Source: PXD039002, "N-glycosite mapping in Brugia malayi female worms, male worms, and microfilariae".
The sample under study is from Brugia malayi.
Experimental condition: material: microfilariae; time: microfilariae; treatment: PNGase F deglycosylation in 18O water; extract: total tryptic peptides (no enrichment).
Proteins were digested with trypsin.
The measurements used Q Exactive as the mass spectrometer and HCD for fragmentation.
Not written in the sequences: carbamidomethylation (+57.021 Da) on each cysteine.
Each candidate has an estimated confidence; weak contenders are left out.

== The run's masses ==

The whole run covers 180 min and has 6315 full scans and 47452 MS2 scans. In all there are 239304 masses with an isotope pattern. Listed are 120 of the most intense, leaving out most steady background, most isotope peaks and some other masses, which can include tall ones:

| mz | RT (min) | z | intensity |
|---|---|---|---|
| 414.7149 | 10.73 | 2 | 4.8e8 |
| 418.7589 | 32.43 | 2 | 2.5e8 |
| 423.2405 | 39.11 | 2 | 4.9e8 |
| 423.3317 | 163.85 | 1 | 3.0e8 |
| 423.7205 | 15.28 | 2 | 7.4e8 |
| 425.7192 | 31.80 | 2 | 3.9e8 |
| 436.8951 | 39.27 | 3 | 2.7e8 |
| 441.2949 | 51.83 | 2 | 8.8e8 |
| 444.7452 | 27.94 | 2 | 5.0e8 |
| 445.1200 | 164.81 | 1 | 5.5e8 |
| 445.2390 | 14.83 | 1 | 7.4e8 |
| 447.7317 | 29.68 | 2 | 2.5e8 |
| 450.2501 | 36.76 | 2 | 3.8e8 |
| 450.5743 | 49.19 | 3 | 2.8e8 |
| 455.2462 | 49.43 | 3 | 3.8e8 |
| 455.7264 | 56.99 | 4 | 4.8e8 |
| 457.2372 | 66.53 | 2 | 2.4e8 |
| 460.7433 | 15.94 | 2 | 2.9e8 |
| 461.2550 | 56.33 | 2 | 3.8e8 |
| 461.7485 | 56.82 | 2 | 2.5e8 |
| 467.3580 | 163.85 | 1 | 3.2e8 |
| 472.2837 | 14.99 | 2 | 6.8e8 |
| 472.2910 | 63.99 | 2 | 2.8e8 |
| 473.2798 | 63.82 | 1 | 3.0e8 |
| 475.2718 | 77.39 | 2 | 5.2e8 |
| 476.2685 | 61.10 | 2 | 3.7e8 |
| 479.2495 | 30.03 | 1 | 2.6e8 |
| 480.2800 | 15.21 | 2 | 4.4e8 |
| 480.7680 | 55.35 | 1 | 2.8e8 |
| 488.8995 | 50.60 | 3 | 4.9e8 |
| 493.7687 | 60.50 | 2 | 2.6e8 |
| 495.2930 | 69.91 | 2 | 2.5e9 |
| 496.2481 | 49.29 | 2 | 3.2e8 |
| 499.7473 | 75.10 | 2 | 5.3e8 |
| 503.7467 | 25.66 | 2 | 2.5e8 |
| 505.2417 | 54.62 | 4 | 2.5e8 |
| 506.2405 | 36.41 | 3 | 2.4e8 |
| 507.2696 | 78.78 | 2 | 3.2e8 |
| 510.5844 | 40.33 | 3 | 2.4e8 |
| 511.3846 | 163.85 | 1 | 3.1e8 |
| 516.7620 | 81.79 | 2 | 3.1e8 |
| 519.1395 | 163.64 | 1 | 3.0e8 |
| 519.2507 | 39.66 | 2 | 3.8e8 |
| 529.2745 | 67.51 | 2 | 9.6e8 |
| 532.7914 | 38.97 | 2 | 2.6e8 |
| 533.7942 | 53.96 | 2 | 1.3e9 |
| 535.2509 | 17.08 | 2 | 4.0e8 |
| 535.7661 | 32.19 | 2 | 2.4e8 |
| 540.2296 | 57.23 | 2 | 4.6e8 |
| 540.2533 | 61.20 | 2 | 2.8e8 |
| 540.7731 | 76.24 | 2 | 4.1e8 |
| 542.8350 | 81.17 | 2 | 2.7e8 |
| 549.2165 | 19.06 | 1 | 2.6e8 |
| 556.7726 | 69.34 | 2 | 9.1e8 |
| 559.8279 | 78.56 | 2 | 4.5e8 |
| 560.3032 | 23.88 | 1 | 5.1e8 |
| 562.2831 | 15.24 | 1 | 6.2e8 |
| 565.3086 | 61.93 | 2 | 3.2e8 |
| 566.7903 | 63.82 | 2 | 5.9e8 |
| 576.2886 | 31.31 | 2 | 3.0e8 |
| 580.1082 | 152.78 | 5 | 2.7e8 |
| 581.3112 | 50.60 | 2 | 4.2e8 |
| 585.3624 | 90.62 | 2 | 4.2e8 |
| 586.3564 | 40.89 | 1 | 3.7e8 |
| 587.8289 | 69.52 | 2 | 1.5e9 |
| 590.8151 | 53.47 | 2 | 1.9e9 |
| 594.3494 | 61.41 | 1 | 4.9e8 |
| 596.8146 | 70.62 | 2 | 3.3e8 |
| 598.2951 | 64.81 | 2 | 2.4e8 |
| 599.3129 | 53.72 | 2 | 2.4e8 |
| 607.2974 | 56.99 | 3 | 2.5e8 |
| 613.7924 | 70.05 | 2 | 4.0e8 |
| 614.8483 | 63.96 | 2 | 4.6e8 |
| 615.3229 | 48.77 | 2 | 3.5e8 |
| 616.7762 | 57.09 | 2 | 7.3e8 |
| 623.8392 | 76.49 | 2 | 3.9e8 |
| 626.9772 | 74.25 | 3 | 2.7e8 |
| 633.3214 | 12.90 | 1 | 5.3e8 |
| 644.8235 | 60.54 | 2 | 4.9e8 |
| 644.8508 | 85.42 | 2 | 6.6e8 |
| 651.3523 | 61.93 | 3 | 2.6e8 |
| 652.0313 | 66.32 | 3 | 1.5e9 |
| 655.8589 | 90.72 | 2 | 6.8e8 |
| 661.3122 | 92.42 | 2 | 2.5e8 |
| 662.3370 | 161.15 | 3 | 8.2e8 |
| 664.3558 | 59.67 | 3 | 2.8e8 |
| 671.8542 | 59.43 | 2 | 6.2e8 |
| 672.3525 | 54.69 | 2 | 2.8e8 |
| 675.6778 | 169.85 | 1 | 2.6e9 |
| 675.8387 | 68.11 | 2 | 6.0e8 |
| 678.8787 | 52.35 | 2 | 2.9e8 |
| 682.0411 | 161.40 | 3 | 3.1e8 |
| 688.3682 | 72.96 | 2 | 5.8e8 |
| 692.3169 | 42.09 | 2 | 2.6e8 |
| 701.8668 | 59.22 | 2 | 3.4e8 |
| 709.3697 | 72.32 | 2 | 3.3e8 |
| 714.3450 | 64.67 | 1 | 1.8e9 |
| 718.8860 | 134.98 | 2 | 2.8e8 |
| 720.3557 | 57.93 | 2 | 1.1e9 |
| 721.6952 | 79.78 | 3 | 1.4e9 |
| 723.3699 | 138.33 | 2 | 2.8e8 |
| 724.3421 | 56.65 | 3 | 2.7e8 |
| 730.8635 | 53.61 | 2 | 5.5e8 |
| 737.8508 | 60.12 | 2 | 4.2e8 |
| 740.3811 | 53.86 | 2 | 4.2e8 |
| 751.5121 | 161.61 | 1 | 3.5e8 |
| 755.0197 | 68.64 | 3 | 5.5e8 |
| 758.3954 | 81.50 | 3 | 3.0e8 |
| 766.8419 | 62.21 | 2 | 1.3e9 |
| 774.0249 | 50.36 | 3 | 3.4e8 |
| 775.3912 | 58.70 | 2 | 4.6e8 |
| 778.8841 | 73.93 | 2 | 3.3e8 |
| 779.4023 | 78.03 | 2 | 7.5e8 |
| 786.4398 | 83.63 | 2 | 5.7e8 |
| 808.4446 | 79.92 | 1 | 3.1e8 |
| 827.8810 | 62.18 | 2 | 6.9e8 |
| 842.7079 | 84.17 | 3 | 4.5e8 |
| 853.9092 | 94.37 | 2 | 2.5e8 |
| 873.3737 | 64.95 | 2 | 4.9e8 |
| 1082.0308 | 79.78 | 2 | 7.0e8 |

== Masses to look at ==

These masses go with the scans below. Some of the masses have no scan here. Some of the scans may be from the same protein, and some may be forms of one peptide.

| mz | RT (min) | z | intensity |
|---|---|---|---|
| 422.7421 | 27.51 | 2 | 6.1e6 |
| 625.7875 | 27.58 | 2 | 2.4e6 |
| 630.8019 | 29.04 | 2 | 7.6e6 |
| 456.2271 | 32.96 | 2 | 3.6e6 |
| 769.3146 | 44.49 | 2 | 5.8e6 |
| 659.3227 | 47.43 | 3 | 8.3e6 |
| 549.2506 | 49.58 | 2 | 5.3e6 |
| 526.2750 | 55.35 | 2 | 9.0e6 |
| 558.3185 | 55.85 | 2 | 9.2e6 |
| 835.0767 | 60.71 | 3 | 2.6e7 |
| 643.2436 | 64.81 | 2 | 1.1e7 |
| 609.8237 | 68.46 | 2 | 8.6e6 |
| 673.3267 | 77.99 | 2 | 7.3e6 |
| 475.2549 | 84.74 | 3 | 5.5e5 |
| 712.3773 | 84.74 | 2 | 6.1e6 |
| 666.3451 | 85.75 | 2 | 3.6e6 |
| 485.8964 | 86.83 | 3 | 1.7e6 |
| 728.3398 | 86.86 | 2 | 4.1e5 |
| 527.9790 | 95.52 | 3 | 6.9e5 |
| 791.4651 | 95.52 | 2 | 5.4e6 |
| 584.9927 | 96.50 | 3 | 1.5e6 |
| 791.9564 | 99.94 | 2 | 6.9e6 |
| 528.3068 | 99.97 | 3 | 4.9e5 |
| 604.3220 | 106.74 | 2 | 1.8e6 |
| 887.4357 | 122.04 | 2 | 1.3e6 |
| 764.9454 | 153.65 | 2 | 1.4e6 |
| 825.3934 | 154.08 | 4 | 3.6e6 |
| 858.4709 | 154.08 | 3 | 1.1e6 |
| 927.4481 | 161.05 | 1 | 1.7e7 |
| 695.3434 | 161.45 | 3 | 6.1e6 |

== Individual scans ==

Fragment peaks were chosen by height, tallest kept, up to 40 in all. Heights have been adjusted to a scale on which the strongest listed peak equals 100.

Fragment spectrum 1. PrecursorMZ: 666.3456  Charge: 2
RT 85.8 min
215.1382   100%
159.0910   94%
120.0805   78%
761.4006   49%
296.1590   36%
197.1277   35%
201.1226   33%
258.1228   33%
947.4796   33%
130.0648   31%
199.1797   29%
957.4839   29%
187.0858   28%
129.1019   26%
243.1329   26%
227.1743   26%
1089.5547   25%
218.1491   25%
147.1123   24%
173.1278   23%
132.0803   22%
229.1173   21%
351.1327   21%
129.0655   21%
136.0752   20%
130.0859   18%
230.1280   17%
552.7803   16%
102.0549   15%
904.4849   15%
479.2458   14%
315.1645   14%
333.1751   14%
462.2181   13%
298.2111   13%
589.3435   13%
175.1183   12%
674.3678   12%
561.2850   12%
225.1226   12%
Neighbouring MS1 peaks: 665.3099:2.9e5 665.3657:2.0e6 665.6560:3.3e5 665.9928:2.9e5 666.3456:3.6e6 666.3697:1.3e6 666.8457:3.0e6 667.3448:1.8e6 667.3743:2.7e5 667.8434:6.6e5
Candidate: EIAAWSLVEDAK
Certainty: high, 99%
From: Bm9873 (Bma-npp-23, A0A0K0K0T1)
Annotated peaks:
| m/z | ion |
|---|---|
| 147.1123 | y1 |
| 218.1491 | y2 |
| 333.1751 | y3 |
| 462.2181 | y4 |
| 561.2850 | y5 |
| 674.3678 | y6 |
| 761.4006 | y7 |
| 947.4796 | y8 |
| 1089.5547 | y10 |
| 243.1329 | b2 |
| 129.1019 | y1-H2O |
| 130.0859 | y1-NH3 |
| 201.1226 | y2-NH3 |
| 315.1645 | y3-H2O |
| 225.1226 | b2-H2O |
| 296.1590 | b3-H2O |
| 102.0549 | a1 |
| 215.1382 | a2 |
| 229.1173 | internal VE |
| 230.1280 | internal AW-CO |
| 258.1228 | internal AW |
| 159.0910 | imm(W) |

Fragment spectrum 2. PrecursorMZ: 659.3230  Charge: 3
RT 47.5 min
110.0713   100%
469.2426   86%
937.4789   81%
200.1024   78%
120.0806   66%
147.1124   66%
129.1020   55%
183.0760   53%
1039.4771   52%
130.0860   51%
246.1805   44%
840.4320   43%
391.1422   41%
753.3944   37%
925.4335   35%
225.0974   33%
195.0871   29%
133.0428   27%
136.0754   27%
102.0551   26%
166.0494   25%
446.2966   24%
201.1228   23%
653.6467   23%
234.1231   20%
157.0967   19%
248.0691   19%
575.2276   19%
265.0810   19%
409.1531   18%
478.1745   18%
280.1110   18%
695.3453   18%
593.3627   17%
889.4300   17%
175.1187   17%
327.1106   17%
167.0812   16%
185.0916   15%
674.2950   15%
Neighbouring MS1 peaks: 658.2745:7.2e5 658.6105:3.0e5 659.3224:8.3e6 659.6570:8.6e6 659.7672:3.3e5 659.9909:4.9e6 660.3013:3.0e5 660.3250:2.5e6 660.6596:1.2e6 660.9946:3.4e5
Candidate: AQLSHGTTENPSCFTVVK
Certainty: high, 99%
From: BMA-MIF-2, isoform d (Bma-mif-2, A0A1U7F0U1)
Annotated peaks:
| m/z | ion |
|---|---|
| 147.1124 | y1 |
| 246.1805 | y2 |
| 446.2966 | y4 |
| 593.3627 | y5 |
| 753.3944 | y6 |
| 840.4320 | y7 |
| 937.4789 | y8 |
| 469.2426 | y8^2+ |
| 200.1024 | b2 |
| 695.3453 | b7 |
| 925.4335 | b9 |
| 1039.4771 | b10 |
| 129.1020 | y1-H2O |
| 130.0860 | y1-NH3 |
| 183.0760 | b2-NH3 |
| 653.6467 | precursor-NH3^3+ |
| 157.0967 | internal PS-CO |
| 167.0812 | internal PS-H2O |
| 185.0916 | internal PS |
| 195.0871 | internal HG |
| 201.1228 | internal LS |
| 225.0974 | internal SH |
| 248.0691 | internal SC |
| 391.1422 | internal CFT-H2O |
| 409.1531 | internal CFT |
| 102.0551 | imm(E) |
| 110.0713 | imm(H) |
| 120.0806 | imm(F) |
| 133.0428 | imm(C(cam)) |

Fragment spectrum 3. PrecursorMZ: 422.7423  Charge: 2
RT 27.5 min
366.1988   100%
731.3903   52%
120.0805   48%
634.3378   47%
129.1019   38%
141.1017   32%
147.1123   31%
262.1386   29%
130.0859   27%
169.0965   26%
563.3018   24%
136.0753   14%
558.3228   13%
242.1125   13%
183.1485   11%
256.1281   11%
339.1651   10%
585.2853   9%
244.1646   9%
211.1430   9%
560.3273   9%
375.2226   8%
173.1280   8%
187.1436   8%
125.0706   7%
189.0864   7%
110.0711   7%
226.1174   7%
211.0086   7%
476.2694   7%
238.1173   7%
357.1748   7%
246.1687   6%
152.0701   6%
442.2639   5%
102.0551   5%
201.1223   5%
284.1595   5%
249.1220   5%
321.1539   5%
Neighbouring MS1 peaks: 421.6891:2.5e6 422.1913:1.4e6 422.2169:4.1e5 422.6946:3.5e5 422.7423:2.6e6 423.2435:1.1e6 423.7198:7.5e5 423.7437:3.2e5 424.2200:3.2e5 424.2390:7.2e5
Candidate: IPASTLDK
Certainty: high, 99%
From: Vacuolar proton pump subunit B (Bma-vha-12, A0A0K0IZ72)
Annotated peaks:
| m/z | ion |
|---|---|
| 147.1123 | y1 |
| 262.1386 | y2 |
| 375.2226 | y3 |
| 476.2694 | y4 |
| 563.3018 | y5 |
| 634.3378 | y6 |
| 731.3903 | y7 |
| 366.1988 | y7^2+ |
| 211.1430 | b2 |
| 129.1019 | y1-H2O |
| 130.0859 | y1-NH3 |
| 183.1485 | a2 |
| 141.1017 | internal PA-CO |
| 169.0965 | internal PA |
| 189.0864 | internal ST |
| 238.1173 | internal PAS-H2O |
| 256.1281 | internal PAS |
| 357.1748 | internal PAST |
| 585.2853 | internal PASTLD |

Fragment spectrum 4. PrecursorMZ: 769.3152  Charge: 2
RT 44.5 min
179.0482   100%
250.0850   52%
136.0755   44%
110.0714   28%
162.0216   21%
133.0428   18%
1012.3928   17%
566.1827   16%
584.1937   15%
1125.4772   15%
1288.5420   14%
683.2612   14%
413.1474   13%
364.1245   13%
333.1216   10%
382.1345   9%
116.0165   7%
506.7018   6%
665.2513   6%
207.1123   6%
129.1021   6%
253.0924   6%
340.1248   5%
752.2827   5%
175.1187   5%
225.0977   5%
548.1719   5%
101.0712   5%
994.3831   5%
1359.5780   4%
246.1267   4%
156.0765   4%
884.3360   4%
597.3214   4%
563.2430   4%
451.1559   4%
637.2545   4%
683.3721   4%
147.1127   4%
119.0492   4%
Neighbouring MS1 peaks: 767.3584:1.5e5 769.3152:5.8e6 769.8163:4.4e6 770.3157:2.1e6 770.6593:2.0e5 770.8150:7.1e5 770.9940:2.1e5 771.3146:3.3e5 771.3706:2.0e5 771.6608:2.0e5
Candidate: EDHSDVSNQLYAC
Certainty: high, 99%
From: Vacuolar proton pump subunit B (Bma-vha-12, A0A0K0IZ72)
Annotated peaks:
| m/z | ion |
|---|---|
| 179.0482 | y1 |
| 250.0850 | y2 |
| 413.1474 | y3 |
| 382.1345 | b3 |
| 584.1937 | b5 |
| 683.2612 | b6 |
| 884.3360 | b8 |
| 1012.3928 | b9 |
| 506.7018 | b9^2+ |
| 1125.4772 | b10 |
| 563.2430 | b10^2+ |
| 1288.5420 | b11 |
| 1359.5780 | b12 |
| 364.1245 | b3-H2O |
| 451.1559 | b4-H2O |
| 566.1827 | b5-H2O |
| 665.2513 | b6-H2O |
| 752.2827 | b7-H2O |
| 994.3831 | b9-H2O |
| 225.0977 | internal HS |
| 253.0924 | internal DH |
| 340.1248 | internal DHS |
| 101.0712 | imm(Q) |
| 110.0714 | imm(H) |
| 133.0428 | imm(C(cam)) |
| 136.0755 | imm(Y) |

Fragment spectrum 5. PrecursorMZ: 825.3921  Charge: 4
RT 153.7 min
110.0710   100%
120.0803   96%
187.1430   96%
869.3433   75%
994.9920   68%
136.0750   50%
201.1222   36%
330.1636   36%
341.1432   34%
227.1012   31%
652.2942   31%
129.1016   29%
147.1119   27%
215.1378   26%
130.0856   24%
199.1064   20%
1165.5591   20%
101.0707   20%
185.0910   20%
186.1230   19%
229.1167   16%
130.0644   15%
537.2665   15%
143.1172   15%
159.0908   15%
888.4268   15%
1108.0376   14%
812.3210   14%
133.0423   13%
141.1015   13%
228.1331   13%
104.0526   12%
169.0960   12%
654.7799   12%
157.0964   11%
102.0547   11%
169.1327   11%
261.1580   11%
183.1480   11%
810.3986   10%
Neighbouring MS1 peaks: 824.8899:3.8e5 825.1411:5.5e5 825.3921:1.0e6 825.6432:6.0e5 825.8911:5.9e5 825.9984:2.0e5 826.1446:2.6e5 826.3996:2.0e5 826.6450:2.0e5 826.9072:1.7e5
Candidate: TLDIDPAHCIIHFLNLDPENVGCN[Deamidated]GTTMK isolated at M+2
Certainty: fairly high, 90%
From: BMA-MIF-2, isoform d (Bma-mif-2, A0A1U7F0U1)
Annotated peaks:
| m/z | ion |
|---|---|
| 147.1119 | y1 |
| 537.2665 | y5 |
| 652.2942 | y6 |
| 812.3210 | y7 |
| 869.3433 | y8 |
| 654.7799 | y12^2+ |
| 215.1378 | b2 |
| 330.1636 | b3 |
| 994.9920 | b17^2+ |
| 1108.0376 | b19^2+ |
| 129.1016 | y1-H2O |
| 130.0856 | y1-NH3 |
| 187.1430 | a2 |
| 141.1015 | internal PA-CO |
| 157.0964 | internal VG |
| 169.0960 | internal PA |
| 199.1064 | internal PE-CO |
| 201.1222 | internal LD-CO |
| 227.1012 | internal PE |
| 228.1331 | internal LN |
| 229.1167 | internal LD |
| 261.1580 | internal FL |
| 341.1432 | internal PEN |
| 102.0547 | imm(E) |
| 104.0526 | imm(M) |
| 110.0710 | imm(H) |
| 120.0803 | imm(F) |
| 133.0423 | imm(C(cam)) |

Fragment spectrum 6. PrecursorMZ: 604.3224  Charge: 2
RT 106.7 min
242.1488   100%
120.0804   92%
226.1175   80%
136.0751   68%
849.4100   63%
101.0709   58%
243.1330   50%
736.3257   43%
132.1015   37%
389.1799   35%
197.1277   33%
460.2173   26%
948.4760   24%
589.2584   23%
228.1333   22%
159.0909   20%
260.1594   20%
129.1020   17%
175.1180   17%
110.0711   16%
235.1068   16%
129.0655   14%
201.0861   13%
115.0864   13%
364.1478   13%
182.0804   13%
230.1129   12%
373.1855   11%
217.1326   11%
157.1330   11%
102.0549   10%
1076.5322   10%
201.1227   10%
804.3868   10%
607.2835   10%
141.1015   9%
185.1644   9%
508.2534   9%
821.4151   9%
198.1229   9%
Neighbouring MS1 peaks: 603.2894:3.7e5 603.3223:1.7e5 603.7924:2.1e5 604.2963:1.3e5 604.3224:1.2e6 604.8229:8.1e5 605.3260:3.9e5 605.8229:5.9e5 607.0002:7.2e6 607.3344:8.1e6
Candidate: FPQYAEIVQL
Certainty: high, 99%
From: Vacuolar proton pump subunit B (Bma-vha-12, A0A0K0IZ72)
Annotated peaks:
| m/z | ion |
|---|---|
| 132.1015 | y1 |
| 260.1594 | y2 |
| 373.1855 | b3 |
| 607.2835 | b5 |
| 736.3257 | b6 |
| 849.4100 | b7 |
| 948.4760 | b8 |
| 1076.5322 | b9 |
| 242.1488 | y2-H2O |
| 243.1330 | y2-NH3 |
| 217.1326 | a2 |
| 821.4151 | a7 |
| 198.1229 | internal PQ-CO |
| 201.0861 | internal AE |
| 226.1175 | internal PQ |
| 228.1333 | internal VQ |
| 235.1068 | internal YA |
| 364.1478 | internal YAE |
| 389.1799 | internal PQY |
| 460.2173 | internal PQYA |
| 589.2584 | internal PQYAE |
| 101.0709 | imm(Q) |
| 102.0549 | imm(E) |
| 120.0804 | imm(F) |
| 136.0751 | imm(Y) |

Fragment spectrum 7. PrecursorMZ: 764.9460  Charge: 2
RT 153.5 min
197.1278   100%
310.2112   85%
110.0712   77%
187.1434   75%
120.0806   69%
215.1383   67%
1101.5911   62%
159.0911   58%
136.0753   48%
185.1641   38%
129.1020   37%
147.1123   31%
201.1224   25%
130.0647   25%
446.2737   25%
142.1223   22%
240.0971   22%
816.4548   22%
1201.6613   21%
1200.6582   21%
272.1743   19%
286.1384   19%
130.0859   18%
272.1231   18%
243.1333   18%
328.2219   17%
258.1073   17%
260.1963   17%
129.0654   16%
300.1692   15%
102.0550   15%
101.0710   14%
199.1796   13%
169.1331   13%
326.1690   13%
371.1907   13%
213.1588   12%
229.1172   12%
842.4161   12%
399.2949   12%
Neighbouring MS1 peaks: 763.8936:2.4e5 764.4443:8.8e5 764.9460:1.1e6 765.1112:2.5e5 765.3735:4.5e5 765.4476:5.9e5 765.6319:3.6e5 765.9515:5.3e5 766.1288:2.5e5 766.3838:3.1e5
Candidate: ITLVGDIEQLWLK isolated at M+1
Certainty: high, 99%
From: Bm6858 (Bma-mrps-25.1, A0A0J9Y3F8)
Annotated peaks:
| m/z | ion |
|---|---|
| 147.1123 | y1 |
| 260.1963 | y2 |
| 446.2737 | y3 |
| 816.4548 | y6 |
| 1101.5911 | y9 |
| 1200.6582 | y10 |
| 215.1383 | b2 |
| 328.2219 | b3 |
| 129.1020 | y1-H2O |
| 130.0859 | y1-NH3 |
| 197.1278 | b2-H2O |
| 310.2112 | b3-H2O |
| 187.1434 | a2 |
| 185.1641 | internal LV-CO |
| 201.1224 | internal DI-CO |
| 213.1588 | internal LV |
| 229.1172 | internal DI |
| 240.0971 | internal EQ-H2O |
| 243.1333 | internal IE |
| 258.1073 | internal EQ |
| 272.1231 | internal VGD |
| 272.1743 | internal LW-CO |
| 286.1384 | internal GDI |
| 300.1692 | internal LW |
| 371.1907 | internal IEQ |
| 101.0710 | imm(Q) |
| 102.0550 | imm(E) |
| 159.0911 | imm(W) |
| 1201.6613 | y10 iso1 |

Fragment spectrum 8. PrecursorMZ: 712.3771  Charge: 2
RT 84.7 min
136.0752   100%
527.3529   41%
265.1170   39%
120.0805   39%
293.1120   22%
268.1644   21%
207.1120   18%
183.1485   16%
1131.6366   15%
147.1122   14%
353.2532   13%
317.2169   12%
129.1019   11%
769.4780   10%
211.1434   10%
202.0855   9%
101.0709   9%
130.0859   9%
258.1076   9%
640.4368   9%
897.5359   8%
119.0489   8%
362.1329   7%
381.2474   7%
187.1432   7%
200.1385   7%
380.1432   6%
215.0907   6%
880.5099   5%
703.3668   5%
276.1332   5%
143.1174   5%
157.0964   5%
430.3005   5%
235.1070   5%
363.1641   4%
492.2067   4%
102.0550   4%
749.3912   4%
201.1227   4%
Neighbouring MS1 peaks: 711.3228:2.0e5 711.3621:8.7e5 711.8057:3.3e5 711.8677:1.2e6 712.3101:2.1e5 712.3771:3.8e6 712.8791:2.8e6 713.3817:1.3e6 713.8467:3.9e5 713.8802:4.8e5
Candidate: YESFQEIPLGIK
Certainty: high, 99%
From: Bm4597 (Bm4597, A0A0J9XY92)
Annotated peaks:
| m/z | ion |
|---|---|
| 147.1122 | y1 |
| 317.2169 | y3 |
| 430.3005 | y4 |
| 527.3529 | y5 |
| 640.4368 | y6 |
| 769.4780 | y7 |
| 897.5359 | y8 |
| 1131.6366 | y10 |
| 293.1120 | b2 |
| 380.1432 | b3 |
| 129.1019 | y1-H2O |
| 130.0859 | y1-NH3 |
| 880.5099 | y8-NH3 |
| 362.1329 | b3-H2O |
| 265.1170 | a2 |
| 703.3668 | precursor-H2O^2+ |
| 183.1485 | internal IP-CO |
| 207.1120 | internal SF-CO |
| 211.1434 | internal IP |
| 235.1070 | internal SF |
| 258.1076 | internal QE |
| 268.1644 | internal PLG |
| 276.1332 | internal FQ |
| 363.1641 | internal SFQ |
| 381.2474 | internal IPLG |
| 492.2067 | internal ESFQ |
| 101.0709 | imm(Q) |
| 102.0550 | imm(E) |
| 120.0805 | imm(F) |
| 136.0752 | imm(Y) |

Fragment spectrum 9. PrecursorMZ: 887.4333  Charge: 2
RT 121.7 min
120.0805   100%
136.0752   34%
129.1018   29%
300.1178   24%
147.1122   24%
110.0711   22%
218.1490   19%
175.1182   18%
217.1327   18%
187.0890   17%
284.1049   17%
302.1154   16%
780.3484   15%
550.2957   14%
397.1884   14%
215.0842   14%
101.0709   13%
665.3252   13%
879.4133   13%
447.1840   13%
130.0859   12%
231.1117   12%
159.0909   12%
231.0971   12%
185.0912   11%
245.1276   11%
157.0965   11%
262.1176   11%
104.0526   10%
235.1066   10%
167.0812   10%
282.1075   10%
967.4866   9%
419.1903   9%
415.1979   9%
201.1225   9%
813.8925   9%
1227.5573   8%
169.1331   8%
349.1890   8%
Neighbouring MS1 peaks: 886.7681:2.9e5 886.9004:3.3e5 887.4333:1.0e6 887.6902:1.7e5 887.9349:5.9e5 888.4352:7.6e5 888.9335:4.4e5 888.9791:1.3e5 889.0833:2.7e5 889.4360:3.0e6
Candidate: FPSDFNVQFTELMAK
Certainty: high, 99%
From: BMA-MIF-2, isoform d (Bma-mif-2, A0A1U7F0U1)
Annotated peaks:
| m/z | ion |
|---|---|
| 147.1122 | y1 |
| 218.1490 | y2 |
| 349.1890 | y3 |
| 967.4866 | y8 |
| 813.8925 | y14^2+ |
| 245.1276 | b2 |
| 447.1840 | b4 |
| 129.1018 | y1-H2O |
| 130.0859 | y1-NH3 |
| 201.1225 | y2-NH3 |
| 217.1327 | a2 |
| 419.1903 | a4 |
| 282.1075 | internal PSD-H2O |
| 300.1178 | internal PSD |
| 101.0709 | imm(Q) |
| 104.0526 | imm(M) |
| 120.0805 | imm(F) |

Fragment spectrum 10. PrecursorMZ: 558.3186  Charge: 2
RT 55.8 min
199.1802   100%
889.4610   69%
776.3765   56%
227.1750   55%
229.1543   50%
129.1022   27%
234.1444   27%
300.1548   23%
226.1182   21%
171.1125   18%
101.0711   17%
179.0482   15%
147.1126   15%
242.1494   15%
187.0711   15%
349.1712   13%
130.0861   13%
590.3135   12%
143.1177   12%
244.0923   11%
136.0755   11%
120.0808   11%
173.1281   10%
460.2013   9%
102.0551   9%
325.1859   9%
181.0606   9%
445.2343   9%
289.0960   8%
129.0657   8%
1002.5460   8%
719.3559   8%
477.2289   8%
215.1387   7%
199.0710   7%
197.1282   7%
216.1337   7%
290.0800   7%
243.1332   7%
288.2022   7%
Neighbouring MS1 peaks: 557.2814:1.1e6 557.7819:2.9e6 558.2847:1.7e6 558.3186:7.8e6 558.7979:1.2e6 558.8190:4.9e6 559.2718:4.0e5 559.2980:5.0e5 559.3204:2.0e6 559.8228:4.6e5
Candidate: ILIGELQDSK
Certainty: high, 99%
From: Bm4597 (Bm4597, A0A0J9XY92)
Annotated peaks:
| m/z | ion |
|---|---|
| 147.1126 | y1 |
| 234.1444 | y2 |
| 349.1712 | y3 |
| 477.2289 | y4 |
| 590.3135 | y5 |
| 719.3559 | y6 |
| 776.3765 | y7 |
| 889.4610 | y8 |
| 445.2343 | y8^2+ |
| 1002.5460 | y9 |
| 227.1750 | b2 |
| 129.1022 | y1-H2O |
| 130.0861 | y1-NH3 |
| 216.1337 | y2-H2O |
| 460.2013 | y4-NH3 |
| 199.1802 | a2 |
| 143.1177 | internal IG-CO |
| 171.1125 | internal IG |
| 187.0711 | internal GE |
| 215.1387 | internal EL-CO |
| 242.1494 | internal LQ |
| 243.1332 | internal EL |
| 244.0923 | internal QD |
| 300.1548 | internal IGE |
| 101.0711 | imm(Q) |
| 102.0551 | imm(E) |

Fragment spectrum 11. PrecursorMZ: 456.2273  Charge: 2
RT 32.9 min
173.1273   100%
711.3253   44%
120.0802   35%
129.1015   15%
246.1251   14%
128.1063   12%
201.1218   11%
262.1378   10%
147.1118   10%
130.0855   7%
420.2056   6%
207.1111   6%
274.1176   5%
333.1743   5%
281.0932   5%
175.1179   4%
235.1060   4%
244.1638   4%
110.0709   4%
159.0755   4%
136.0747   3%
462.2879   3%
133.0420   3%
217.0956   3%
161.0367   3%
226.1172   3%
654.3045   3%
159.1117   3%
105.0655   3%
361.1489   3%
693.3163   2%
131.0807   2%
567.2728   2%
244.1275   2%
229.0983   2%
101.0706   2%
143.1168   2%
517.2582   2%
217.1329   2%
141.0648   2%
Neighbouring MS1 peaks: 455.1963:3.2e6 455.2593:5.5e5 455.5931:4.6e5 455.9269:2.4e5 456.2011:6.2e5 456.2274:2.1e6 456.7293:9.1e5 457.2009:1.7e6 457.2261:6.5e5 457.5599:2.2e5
Candidate: SIGSFSADK
Certainty: high, 99%
From: BMA-MIF-2, isoform d (Bma-mif-2, A0A1U7F0U1)
Annotated peaks:
| m/z | ion |
|---|---|
| 147.1118 | y1 |
| 262.1378 | y2 |
| 333.1743 | y3 |
| 420.2056 | y4 |
| 567.2728 | y5 |
| 654.3045 | y6 |
| 711.3253 | y7 |
| 201.1218 | b2 |
| 129.1015 | y1-H2O |
| 130.0855 | y1-NH3 |
| 244.1275 | y2-H2O |
| 693.3163 | y7-H2O |
| 173.1273 | a2 |
| 131.0807 | internal SA-CO |
| 141.0648 | internal SA-H2O |
| 159.0755 | internal SA |
| 207.1111 | internal SF-CO |
| 217.0956 | internal SF-H2O |
| 235.1060 | internal SF |
| 120.0802 | imm(F) |

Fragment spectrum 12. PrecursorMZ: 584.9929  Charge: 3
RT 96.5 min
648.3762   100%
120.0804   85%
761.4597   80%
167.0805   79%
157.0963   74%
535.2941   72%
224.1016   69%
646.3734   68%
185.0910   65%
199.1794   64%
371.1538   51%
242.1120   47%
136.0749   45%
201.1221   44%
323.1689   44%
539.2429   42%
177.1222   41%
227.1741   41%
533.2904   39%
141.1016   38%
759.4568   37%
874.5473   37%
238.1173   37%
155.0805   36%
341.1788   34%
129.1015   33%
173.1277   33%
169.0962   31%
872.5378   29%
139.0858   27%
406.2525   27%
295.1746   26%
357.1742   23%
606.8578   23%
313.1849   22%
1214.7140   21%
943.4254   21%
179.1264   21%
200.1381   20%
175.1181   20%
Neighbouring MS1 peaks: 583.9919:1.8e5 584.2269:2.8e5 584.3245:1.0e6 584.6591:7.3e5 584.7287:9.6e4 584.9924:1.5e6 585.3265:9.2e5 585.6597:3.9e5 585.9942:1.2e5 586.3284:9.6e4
Candidate: none found

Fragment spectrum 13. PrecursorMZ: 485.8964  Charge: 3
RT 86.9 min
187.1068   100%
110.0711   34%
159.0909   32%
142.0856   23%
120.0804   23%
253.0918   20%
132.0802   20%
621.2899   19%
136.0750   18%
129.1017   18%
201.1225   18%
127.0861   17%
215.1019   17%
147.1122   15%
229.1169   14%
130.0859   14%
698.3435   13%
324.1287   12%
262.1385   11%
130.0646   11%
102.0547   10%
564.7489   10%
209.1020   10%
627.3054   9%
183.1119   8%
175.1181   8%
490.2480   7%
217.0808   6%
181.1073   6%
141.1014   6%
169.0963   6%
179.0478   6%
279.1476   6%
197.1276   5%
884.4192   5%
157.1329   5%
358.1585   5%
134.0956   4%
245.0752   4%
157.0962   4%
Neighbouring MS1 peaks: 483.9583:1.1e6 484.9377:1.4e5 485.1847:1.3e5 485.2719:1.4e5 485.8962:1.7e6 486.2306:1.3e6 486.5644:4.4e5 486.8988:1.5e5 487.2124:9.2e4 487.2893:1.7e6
Candidate: DVLDEWAHDIDK
Certainty: high, 99%
From: Dynamin-like GTPase OPA1, mitochondrial (Bma-eat-3, A0A1P6BX55)
Annotated peaks:
| m/z | ion |
|---|---|
| 147.1122 | y1 |
| 262.1385 | y2 |
| 490.2480 | y4 |
| 627.3054 | y5 |
| 698.3435 | y6 |
| 884.4192 | y7 |
| 564.7489 | y9^2+ |
| 621.2899 | y10^2+ |
| 215.1019 | b2 |
| 129.1017 | y1-H2O |
| 130.0859 | y1-NH3 |
| 187.1068 | a2 |
| 181.1073 | internal AH-CO |
| 201.1225 | internal LD-CO |
| 209.1020 | internal AH |
| 217.0808 | internal DE-CO |
| 229.1169 | internal LD |
| 245.0752 | internal DE |
| 253.0918 | internal HD |
| 324.1287 | internal AHD |
| 358.1585 | internal LDE |
| 102.0547 | imm(E) |
| 110.0711 | imm(H) |
| 159.0909 | imm(W) |

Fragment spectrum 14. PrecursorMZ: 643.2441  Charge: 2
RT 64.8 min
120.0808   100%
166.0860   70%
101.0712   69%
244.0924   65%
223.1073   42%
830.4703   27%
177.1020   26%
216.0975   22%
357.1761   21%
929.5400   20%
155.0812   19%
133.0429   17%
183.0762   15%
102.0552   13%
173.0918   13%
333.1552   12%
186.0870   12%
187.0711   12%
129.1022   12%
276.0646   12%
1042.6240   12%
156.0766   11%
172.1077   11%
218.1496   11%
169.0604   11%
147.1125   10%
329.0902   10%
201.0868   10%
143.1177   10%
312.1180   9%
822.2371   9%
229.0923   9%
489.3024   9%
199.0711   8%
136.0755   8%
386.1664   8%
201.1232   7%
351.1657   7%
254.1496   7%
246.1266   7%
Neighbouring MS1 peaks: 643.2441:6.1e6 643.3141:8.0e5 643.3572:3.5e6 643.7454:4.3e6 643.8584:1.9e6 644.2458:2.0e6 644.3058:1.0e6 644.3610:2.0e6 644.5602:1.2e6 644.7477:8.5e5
Candidate: unidentified

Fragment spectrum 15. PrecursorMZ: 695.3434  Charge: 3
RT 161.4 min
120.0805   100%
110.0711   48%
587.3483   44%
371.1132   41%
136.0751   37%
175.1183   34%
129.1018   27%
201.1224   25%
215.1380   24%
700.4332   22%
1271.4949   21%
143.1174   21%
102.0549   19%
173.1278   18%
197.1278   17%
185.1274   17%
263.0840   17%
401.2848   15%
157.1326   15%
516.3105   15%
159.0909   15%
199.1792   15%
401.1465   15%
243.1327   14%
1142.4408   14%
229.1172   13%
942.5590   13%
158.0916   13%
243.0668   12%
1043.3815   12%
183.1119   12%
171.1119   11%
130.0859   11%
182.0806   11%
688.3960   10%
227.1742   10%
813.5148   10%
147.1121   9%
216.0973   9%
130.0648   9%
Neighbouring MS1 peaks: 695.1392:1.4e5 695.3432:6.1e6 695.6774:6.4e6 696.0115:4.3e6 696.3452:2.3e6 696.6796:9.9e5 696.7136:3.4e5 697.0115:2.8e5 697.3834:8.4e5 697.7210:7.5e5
Candidate: unknown

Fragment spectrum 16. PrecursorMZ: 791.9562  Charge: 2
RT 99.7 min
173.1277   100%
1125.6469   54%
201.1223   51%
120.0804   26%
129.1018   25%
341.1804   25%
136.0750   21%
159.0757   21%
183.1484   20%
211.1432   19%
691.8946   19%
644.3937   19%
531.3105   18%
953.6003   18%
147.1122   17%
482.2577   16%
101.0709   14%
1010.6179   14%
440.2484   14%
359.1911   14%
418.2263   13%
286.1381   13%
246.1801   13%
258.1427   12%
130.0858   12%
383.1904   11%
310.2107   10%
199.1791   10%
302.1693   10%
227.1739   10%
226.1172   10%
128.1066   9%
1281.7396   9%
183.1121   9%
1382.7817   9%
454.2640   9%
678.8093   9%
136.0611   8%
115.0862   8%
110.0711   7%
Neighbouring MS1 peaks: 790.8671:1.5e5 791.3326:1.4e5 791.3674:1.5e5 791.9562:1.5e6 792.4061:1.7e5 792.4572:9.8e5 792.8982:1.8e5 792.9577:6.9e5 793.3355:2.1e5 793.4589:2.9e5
Candidate: TVTGVN[Deamidated]GPLVILGDVK
Certainty: high, 99%
From: Vacuolar proton pump subunit B (Bma-vha-12, A0A0K0IZ72)
Annotated peaks:
| m/z | ion |
|---|---|
| 147.1122 | y1 |
| 246.1801 | y2 |
| 418.2263 | y4 |
| 531.3105 | y5 |
| 644.3937 | y6 |
| 953.6003 | y9 |
| 1010.6179 | y10 |
| 1125.6469 | y11 |
| 1281.7396 | y13 |
| 1382.7817 | y14 |
| 691.8946 | y14^2+ |
| 201.1223 | b2 |
| 302.1693 | b3 |
| 359.1911 | b4 |
| 129.1018 | y1-H2O |
| 130.0858 | y1-NH3 |
| 183.1121 | b2-H2O |
| 341.1804 | b4-H2O |
| 440.2484 | b5-H2O |
| 173.1277 | a2 |
| 159.0757 | internal TG |
| 183.1484 | internal PL-CO |
| 199.1791 | internal IL-CO |
| 211.1432 | internal PL |
| 227.1739 | internal IL |
| 258.1427 | internal VTG |
| 286.1381 | internal LGD |
| 310.2107 | internal PLV |
| 383.1904 | internal N[Deamidated]GPL |

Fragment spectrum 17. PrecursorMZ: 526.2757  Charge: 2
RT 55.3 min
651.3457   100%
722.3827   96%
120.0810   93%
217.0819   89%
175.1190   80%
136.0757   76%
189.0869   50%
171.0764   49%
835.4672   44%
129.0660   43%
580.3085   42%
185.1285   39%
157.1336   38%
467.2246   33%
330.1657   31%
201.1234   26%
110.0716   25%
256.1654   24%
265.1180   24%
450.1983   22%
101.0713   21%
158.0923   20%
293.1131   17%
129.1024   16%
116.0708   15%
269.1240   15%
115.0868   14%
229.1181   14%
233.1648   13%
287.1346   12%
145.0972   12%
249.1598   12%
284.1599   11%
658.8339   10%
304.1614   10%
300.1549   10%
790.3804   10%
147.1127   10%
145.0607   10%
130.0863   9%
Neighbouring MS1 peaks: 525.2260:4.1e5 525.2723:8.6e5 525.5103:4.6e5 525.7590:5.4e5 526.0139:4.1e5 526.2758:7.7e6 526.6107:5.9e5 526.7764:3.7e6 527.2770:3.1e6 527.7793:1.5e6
Candidate: TDLAAIYER
Certainty: high, 99%
From: Vacuolar proton pump subunit B (Bma-vha-12, A0A0K0IZ72)
Annotated peaks:
| m/z | ion |
|---|---|
| 175.1190 | y1 |
| 304.1614 | y2 |
| 467.2246 | y3 |
| 580.3085 | y4 |
| 651.3457 | y5 |
| 722.3827 | y6 |
| 835.4672 | y7 |
| 217.0819 | b2 |
| 330.1657 | b3 |
| 158.0923 | y1-NH3 |
| 287.1346 | y2-NH3 |
| 450.1983 | y3-NH3 |
| 189.0869 | a2 |
| 157.1336 | internal LA-CO |
| 185.1285 | internal LA |
| 201.1234 | internal DL-CO |
| 229.1181 | internal DL |
| 256.1654 | internal LAA |
| 265.1180 | internal YE-CO |
| 293.1131 | internal YE |
| 300.1549 | internal DLA |
| 136.0757 | imm(Y) |

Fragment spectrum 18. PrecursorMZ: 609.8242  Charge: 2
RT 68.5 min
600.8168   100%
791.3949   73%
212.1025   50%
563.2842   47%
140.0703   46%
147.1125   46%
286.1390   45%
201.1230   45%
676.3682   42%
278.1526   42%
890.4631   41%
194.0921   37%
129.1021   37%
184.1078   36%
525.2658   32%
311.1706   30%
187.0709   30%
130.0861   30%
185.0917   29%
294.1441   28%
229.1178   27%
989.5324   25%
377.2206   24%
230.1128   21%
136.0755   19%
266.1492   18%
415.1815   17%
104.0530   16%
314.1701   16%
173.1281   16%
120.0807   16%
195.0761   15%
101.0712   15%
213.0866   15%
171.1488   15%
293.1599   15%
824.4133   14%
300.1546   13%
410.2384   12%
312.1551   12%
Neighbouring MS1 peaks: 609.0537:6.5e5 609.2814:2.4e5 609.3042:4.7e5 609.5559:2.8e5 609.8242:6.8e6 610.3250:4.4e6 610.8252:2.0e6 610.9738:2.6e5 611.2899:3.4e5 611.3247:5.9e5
Candidate: QTVVDIGEVMK
Certainty: high, 99%
From: Bm324 (Bm324, A0A0J9XPL4)
Annotated peaks:
| m/z | ion |
|---|---|
| 147.1125 | y1 |
| 278.1526 | y2 |
| 377.2206 | y3 |
| 563.2842 | y5 |
| 676.3682 | y6 |
| 791.3949 | y7 |
| 890.4631 | y8 |
| 989.5324 | y9 |
| 230.1128 | b2 |
| 129.1021 | y1-H2O |
| 130.0861 | y1-NH3 |
| 212.1025 | b2-H2O |
| 213.0866 | b2-NH3 |
| 311.1706 | b3-H2O |
| 312.1551 | b3-NH3 |
| 410.2384 | b4-H2O |
| 525.2658 | b5-H2O |
| 824.4133 | b8-H2O |
| 101.0712 | a1 |
| 600.8168 | precursor-H2O^2+ |
| 173.1281 | internal TV-CO |
| 187.0709 | internal GE |
| 201.1230 | internal TV |
| 229.1178 | internal DI |
| 286.1390 | internal DIG |
| 300.1546 | internal IGE |
| 314.1701 | internal VVD |
| 415.1815 | internal DIGE |
| 104.0530 | imm(M) |

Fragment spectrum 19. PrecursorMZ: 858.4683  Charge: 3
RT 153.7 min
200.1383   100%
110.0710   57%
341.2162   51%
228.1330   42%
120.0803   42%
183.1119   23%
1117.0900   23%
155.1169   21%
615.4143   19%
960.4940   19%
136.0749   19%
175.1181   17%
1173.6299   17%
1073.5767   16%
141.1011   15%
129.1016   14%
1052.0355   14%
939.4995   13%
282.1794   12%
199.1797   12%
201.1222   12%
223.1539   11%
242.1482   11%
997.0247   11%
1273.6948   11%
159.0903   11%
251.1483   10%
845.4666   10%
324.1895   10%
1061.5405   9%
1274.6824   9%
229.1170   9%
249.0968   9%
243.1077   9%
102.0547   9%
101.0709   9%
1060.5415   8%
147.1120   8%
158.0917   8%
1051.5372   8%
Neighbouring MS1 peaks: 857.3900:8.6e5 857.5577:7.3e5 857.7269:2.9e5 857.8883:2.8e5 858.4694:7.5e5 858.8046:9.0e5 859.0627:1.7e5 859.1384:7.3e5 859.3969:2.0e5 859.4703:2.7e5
Candidate: NLLIQNPEHIQSLLDDDLTILR
Certainty: fairly high, 90%
From: Dynamin-like GTPase OPA1, mitochondrial (Bma-eat-3, A0A1P6BX55)
Annotated peaks:
| m/z | ion |
|---|---|
| 175.1181 | y1 |
| 615.4143 | y5 |
| 845.4666 | y7 |
| 960.4940 | y8 |
| 1073.5767 | y9 |
| 1273.6948 | y11 |
| 939.4995 | y16^2+ |
| 1060.5415 | y18^2+ |
| 1117.0900 | y19^2+ |
| 1173.6299 | y20^2+ |
| 228.1330 | b2 |
| 341.2162 | b3 |
| 158.0917 | y1-NH3 |
| 1051.5372 | y18-H2O^2+ |
| 1052.0355 | y18-NH3^2+ |
| 324.1895 | b3-NH3 |
| 200.1383 | a2 |
| 183.1119 | internal SL-H2O |
| 201.1222 | internal SL |
| 223.1539 | internal HI-CO |
| 229.1170 | internal LD |
| 242.1482 | internal IQ |
| 243.1077 | internal QN |
| 251.1483 | internal HI |
| 101.0709 | imm(Q) |
| 102.0547 | imm(E) |
| 110.0710 | imm(H) |

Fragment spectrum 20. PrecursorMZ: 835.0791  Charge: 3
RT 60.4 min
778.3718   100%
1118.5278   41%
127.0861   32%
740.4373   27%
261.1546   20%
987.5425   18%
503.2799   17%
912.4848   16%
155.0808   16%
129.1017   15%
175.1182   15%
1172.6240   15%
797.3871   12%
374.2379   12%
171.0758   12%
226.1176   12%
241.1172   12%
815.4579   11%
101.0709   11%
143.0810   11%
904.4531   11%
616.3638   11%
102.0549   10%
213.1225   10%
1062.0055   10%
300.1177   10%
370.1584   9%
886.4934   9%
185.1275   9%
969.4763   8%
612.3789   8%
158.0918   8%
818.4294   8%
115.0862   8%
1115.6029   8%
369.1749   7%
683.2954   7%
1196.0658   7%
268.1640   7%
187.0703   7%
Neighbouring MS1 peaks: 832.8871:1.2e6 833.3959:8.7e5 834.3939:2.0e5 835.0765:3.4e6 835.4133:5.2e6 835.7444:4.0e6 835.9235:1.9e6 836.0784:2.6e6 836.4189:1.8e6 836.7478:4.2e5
Candidate: unassigned

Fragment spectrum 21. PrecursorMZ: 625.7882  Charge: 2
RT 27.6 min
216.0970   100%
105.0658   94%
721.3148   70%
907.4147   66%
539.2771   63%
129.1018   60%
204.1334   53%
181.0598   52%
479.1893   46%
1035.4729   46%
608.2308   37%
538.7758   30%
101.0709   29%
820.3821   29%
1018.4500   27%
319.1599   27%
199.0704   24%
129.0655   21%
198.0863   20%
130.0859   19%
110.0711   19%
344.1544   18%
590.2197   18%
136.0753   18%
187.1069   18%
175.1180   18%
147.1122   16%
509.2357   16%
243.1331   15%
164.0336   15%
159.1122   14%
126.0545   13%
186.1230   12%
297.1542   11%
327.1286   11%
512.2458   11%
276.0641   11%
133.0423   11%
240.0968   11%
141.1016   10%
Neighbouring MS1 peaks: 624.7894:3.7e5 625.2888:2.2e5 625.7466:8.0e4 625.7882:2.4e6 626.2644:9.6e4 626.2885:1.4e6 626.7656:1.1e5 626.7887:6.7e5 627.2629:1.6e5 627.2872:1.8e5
Candidate: SQQSVLECDGK
Certainty: high, 99%
From: Bm324 (Bm324, A0A0J9XPL4)
Annotated peaks:
| m/z | ion |
|---|---|
| 147.1122 | y1 |
| 204.1334 | y2 |
| 319.1599 | y3 |
| 479.1893 | y4 |
| 608.2308 | y5 |
| 721.3148 | y6 |
| 820.3821 | y7 |
| 907.4147 | y8 |
| 1035.4729 | y9 |
| 216.0970 | b2 |
| 344.1544 | b3 |
| 129.1018 | y1-H2O |
| 130.0859 | y1-NH3 |
| 186.1230 | y2-H2O |
| 187.1069 | y2-NH3 |
| 590.2197 | y5-H2O |
| 1018.4500 | y9-NH3 |
| 509.2357 | y9-H2O^2+ |
| 198.0863 | b2-H2O |
| 199.0704 | b2-NH3 |
| 327.1286 | b3-NH3 |
| 512.2458 | b5-H2O |
| 243.1331 | internal LE |
| 276.0641 | internal CD |
| 101.0709 | imm(Q) |
| 133.0423 | imm(C(cam)) |

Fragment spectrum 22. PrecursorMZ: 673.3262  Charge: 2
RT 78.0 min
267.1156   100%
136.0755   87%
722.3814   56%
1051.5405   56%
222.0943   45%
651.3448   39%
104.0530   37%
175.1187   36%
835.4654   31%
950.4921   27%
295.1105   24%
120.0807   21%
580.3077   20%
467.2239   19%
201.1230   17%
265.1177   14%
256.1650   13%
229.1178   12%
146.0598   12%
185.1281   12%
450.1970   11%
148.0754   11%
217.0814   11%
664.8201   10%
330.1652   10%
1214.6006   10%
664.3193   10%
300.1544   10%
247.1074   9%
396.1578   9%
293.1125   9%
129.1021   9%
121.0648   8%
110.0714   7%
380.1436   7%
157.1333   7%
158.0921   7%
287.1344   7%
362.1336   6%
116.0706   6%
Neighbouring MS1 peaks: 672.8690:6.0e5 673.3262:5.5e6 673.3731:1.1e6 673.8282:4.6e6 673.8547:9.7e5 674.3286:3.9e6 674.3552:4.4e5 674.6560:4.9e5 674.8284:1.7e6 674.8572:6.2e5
Relative to scan 17, the neutral mass is about 294.10 Da heavier. The peaks in common include scan 17's y1, y3, y4, y5, y6 and y7.
Candidate: MYTDLAAIYER
Certainty: high, 99%
From: Vacuolar proton pump subunit B (Bma-vha-12, A0A0K0IZ72)
Annotated peaks:
| m/z | ion |
|---|---|
| 175.1187 | y1 |
| 467.2239 | y3 |
| 580.3077 | y4 |
| 651.3448 | y5 |
| 722.3814 | y6 |
| 835.4654 | y7 |
| 950.4921 | y8 |
| 1051.5405 | y9 |
| 1214.6006 | y10 |
| 295.1105 | b2 |
| 396.1578 | b3 |
| 158.0921 | y1-NH3 |
| 287.1344 | y2-NH3 |
| 450.1970 | y3-NH3 |
| 267.1156 | a2 |
| 664.3193 | precursor-H2O^2+ |
| 157.1333 | internal LA-CO |
| 185.1281 | internal LA |
| 201.1230 | internal DL-CO |
| 217.0814 | internal TD |
| 229.1178 | internal DL |
| 247.1074 | internal YT-H2O |
| 256.1650 | internal LAA |
| 265.1177 | internal YT |
| 293.1125 | internal YE |
| 300.1544 | internal DLA |
| 330.1652 | internal TDL |
| 362.1336 | internal YTD-H2O |
| 380.1436 | internal YTD |
| 104.0530 | imm(M) |
| 136.0755 | imm(Y) |
| 664.8201 | precursor-H2O^2+ iso1 |

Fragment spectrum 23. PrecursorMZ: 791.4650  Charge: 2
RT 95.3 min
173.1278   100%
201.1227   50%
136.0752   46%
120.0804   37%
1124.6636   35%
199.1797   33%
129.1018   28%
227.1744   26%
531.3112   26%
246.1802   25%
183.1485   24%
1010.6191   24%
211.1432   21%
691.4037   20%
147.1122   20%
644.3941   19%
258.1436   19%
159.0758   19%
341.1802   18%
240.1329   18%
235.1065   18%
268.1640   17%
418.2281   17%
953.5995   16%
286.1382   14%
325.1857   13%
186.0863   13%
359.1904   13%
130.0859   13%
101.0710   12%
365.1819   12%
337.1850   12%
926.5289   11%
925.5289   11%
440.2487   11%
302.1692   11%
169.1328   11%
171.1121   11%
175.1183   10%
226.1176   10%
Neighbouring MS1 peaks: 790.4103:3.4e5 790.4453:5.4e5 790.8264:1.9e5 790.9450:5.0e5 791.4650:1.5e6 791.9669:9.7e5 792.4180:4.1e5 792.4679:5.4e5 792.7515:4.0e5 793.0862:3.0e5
Against scan 16, this peptide measures about 0.98 Da lighter. Recurring here: scan 16's b4, y1, y2, y4, y5, y6, y9 and y10. Shifted by that mass, divided by the ion's charge: that scan's y11 to 1124.6636, y14^2+ to 691.4037.
Candidate: TVTGVNGPLVILGDVK
Certainty: high, 99%
From: Vacuolar proton pump subunit B (Bma-vha-12, A0A0K0IZ72)
Annotated peaks:
| m/z | ion |
|---|---|
| 147.1122 | y1 |
| 246.1802 | y2 |
| 418.2281 | y4 |
| 531.3112 | y5 |
| 644.3941 | y6 |
| 953.5995 | y9 |
| 1010.6191 | y10 |
| 1124.6636 | y11 |
| 691.4037 | y14^2+ |
| 201.1227 | b2 |
| 302.1692 | b3 |
| 359.1904 | b4 |
| 129.1018 | y1-H2O |
| 130.0859 | y1-NH3 |
| 341.1802 | b4-H2O |
| 440.2487 | b5-H2O |
| 173.1278 | a2 |
| 159.0758 | internal TG |
| 171.1121 | internal LG |
| 183.1485 | internal PL-CO |
| 199.1797 | internal IL-CO |
| 211.1432 | internal PL |
| 227.1744 | internal IL |
| 240.1329 | internal VTG-H2O |
| 258.1436 | internal VTG |
| 268.1640 | internal GPL |
| 286.1382 | internal LGD |

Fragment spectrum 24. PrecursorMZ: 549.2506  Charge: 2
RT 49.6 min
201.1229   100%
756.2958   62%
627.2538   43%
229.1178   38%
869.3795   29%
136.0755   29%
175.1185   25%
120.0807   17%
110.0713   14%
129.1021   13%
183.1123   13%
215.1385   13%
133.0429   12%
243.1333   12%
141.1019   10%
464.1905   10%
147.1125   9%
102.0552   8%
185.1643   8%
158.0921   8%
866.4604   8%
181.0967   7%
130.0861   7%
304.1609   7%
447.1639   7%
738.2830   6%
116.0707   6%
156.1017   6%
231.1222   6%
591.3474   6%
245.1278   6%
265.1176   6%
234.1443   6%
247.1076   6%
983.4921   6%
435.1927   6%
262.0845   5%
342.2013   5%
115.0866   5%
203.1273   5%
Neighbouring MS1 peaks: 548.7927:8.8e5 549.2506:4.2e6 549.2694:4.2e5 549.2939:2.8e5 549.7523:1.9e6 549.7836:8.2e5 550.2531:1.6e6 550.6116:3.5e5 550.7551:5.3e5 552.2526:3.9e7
Candidate: DLIEYCER
Certainty: high, 99%
From: Guanine nucleotide-binding protein subunit gamma (bma-gpc-1, A0A0J9XVA6)
Annotated peaks:
| m/z | ion |
|---|---|
| 175.1185 | y1 |
| 304.1609 | y2 |
| 464.1905 | y3 |
| 627.2538 | y4 |
| 756.2958 | y5 |
| 869.3795 | y6 |
| 435.1927 | y6^2+ |
| 229.1178 | b2 |
| 342.2013 | b3 |
| 158.0921 | y1-NH3 |
| 447.1639 | y3-NH3 |
| 738.2830 | y5-H2O |
| 201.1229 | a2 |
| 215.1385 | internal IE-CO |
| 243.1333 | internal IE |
| 102.0552 | imm(E) |
| 133.0429 | imm(C(cam)) |
| 136.0755 | imm(Y) |

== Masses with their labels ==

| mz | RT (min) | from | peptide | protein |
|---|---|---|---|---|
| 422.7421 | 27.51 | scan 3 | IPASTLDK | Bma-vha-12 |
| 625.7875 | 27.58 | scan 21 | SQQSVLECDGK | Bm324 |
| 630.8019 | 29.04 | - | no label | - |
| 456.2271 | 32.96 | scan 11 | SIGSFSADK | Bma-mif-2 |
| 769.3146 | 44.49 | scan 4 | EDHSDVSNQLYAC | Bma-vha-12 |
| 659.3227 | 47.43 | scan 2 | AQLSHGTTENPSCFTVVK | Bma-mif-2 |
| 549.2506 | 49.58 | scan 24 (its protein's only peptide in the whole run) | DLIEYCER | bma-gpc-1 (rests on one peptide) |
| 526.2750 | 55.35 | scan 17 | TDLAAIYER | Bma-vha-12 |
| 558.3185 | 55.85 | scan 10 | ILIGELQDSK | Bm4597 (A0A0J9XY92) |
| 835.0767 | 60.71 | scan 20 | no label | - |
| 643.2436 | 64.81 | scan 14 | no label | - |
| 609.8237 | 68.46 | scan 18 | QTVVDIGEVMK | Bm324 |
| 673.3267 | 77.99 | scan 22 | MYTDLAAIYER | Bma-vha-12 |
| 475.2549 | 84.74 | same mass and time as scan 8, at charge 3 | YESFQEIPLGIK | Bm4597 (A0A0J9XY92) |
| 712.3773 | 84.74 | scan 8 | YESFQEIPLGIK | Bm4597 (A0A0J9XY92) |
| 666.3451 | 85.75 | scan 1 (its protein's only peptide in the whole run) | EIAAWSLVEDAK | Bma-npp-23 (rests on one peptide) |
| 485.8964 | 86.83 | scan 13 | DVLDEWAHDIDK | Bma-eat-3 |
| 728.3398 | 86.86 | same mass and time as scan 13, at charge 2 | DVLDEWAHDIDK | Bma-eat-3 |
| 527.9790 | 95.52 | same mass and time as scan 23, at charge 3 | TVTGVNGPLVILGDVK | Bma-vha-12 |
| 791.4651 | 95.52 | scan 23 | TVTGVNGPLVILGDVK | Bma-vha-12 |
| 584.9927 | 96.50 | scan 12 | no label | - |
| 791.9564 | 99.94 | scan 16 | TVTGVN[Deamidated]GPLVILGDVK | Bma-vha-12 |
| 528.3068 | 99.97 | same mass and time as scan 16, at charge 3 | TVTGVN[Deamidated]GPLVILGDVK | Bma-vha-12 |
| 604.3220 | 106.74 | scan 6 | FPQYAEIVQL | Bma-vha-12 |
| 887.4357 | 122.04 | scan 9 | FPSDFNVQFTELMAK | Bma-mif-2 |
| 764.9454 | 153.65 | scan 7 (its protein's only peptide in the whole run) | ITLVGDIEQLWLK isolated at M+1 | Bma-mrps-25.1 (rests on one peptide) |
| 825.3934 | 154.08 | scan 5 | TLDIDPAHCIIHFLNLDPENVGCN[Deamidated]GTTMK isolated at M+2 | Bma-mif-2 |
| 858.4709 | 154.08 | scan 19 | NLLIQNPEHIQSLLDDDLTILR | Bma-eat-3 |
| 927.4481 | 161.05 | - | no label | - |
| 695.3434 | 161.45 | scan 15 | no label | - |

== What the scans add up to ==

- Scans 2, 5, 9 and 11: 4 peptides of BMA-MIF-2, isoform d (Bma-mif-2, A0A1U7F0U1). These scans cover residues 42-56, 73-99 and 114-142 of its 147 residues.
- Scans 3, 4, 6, 16, 17, 22 and 23: 6 peptides of Vacuolar proton pump subunit B (Bma-vha-12, A0A0K0IZ72). These scans cover residues 32-57, 310-320, 396-408 and 478-485 of its 505 residues.
- Scans 8 and 10: 2 peptides of Bm4597 (Bm4597, A0A0J9XY92). These scans cover residues 152-163 and 375-384 of its 513 residues.
- Scans 13 and 19: 2 peptides of Dynamin-like GTPase OPA1, mitochondrial (Bma-eat-3, A0A1P6BX55). These scans cover residues 805-826 and 921-932 of its 971 residues.
- Scans 18 and 21: 2 peptides of Bm324 (Bm324, A0A0J9XPL4). These scans cover residues 48-69 of its 124 residues.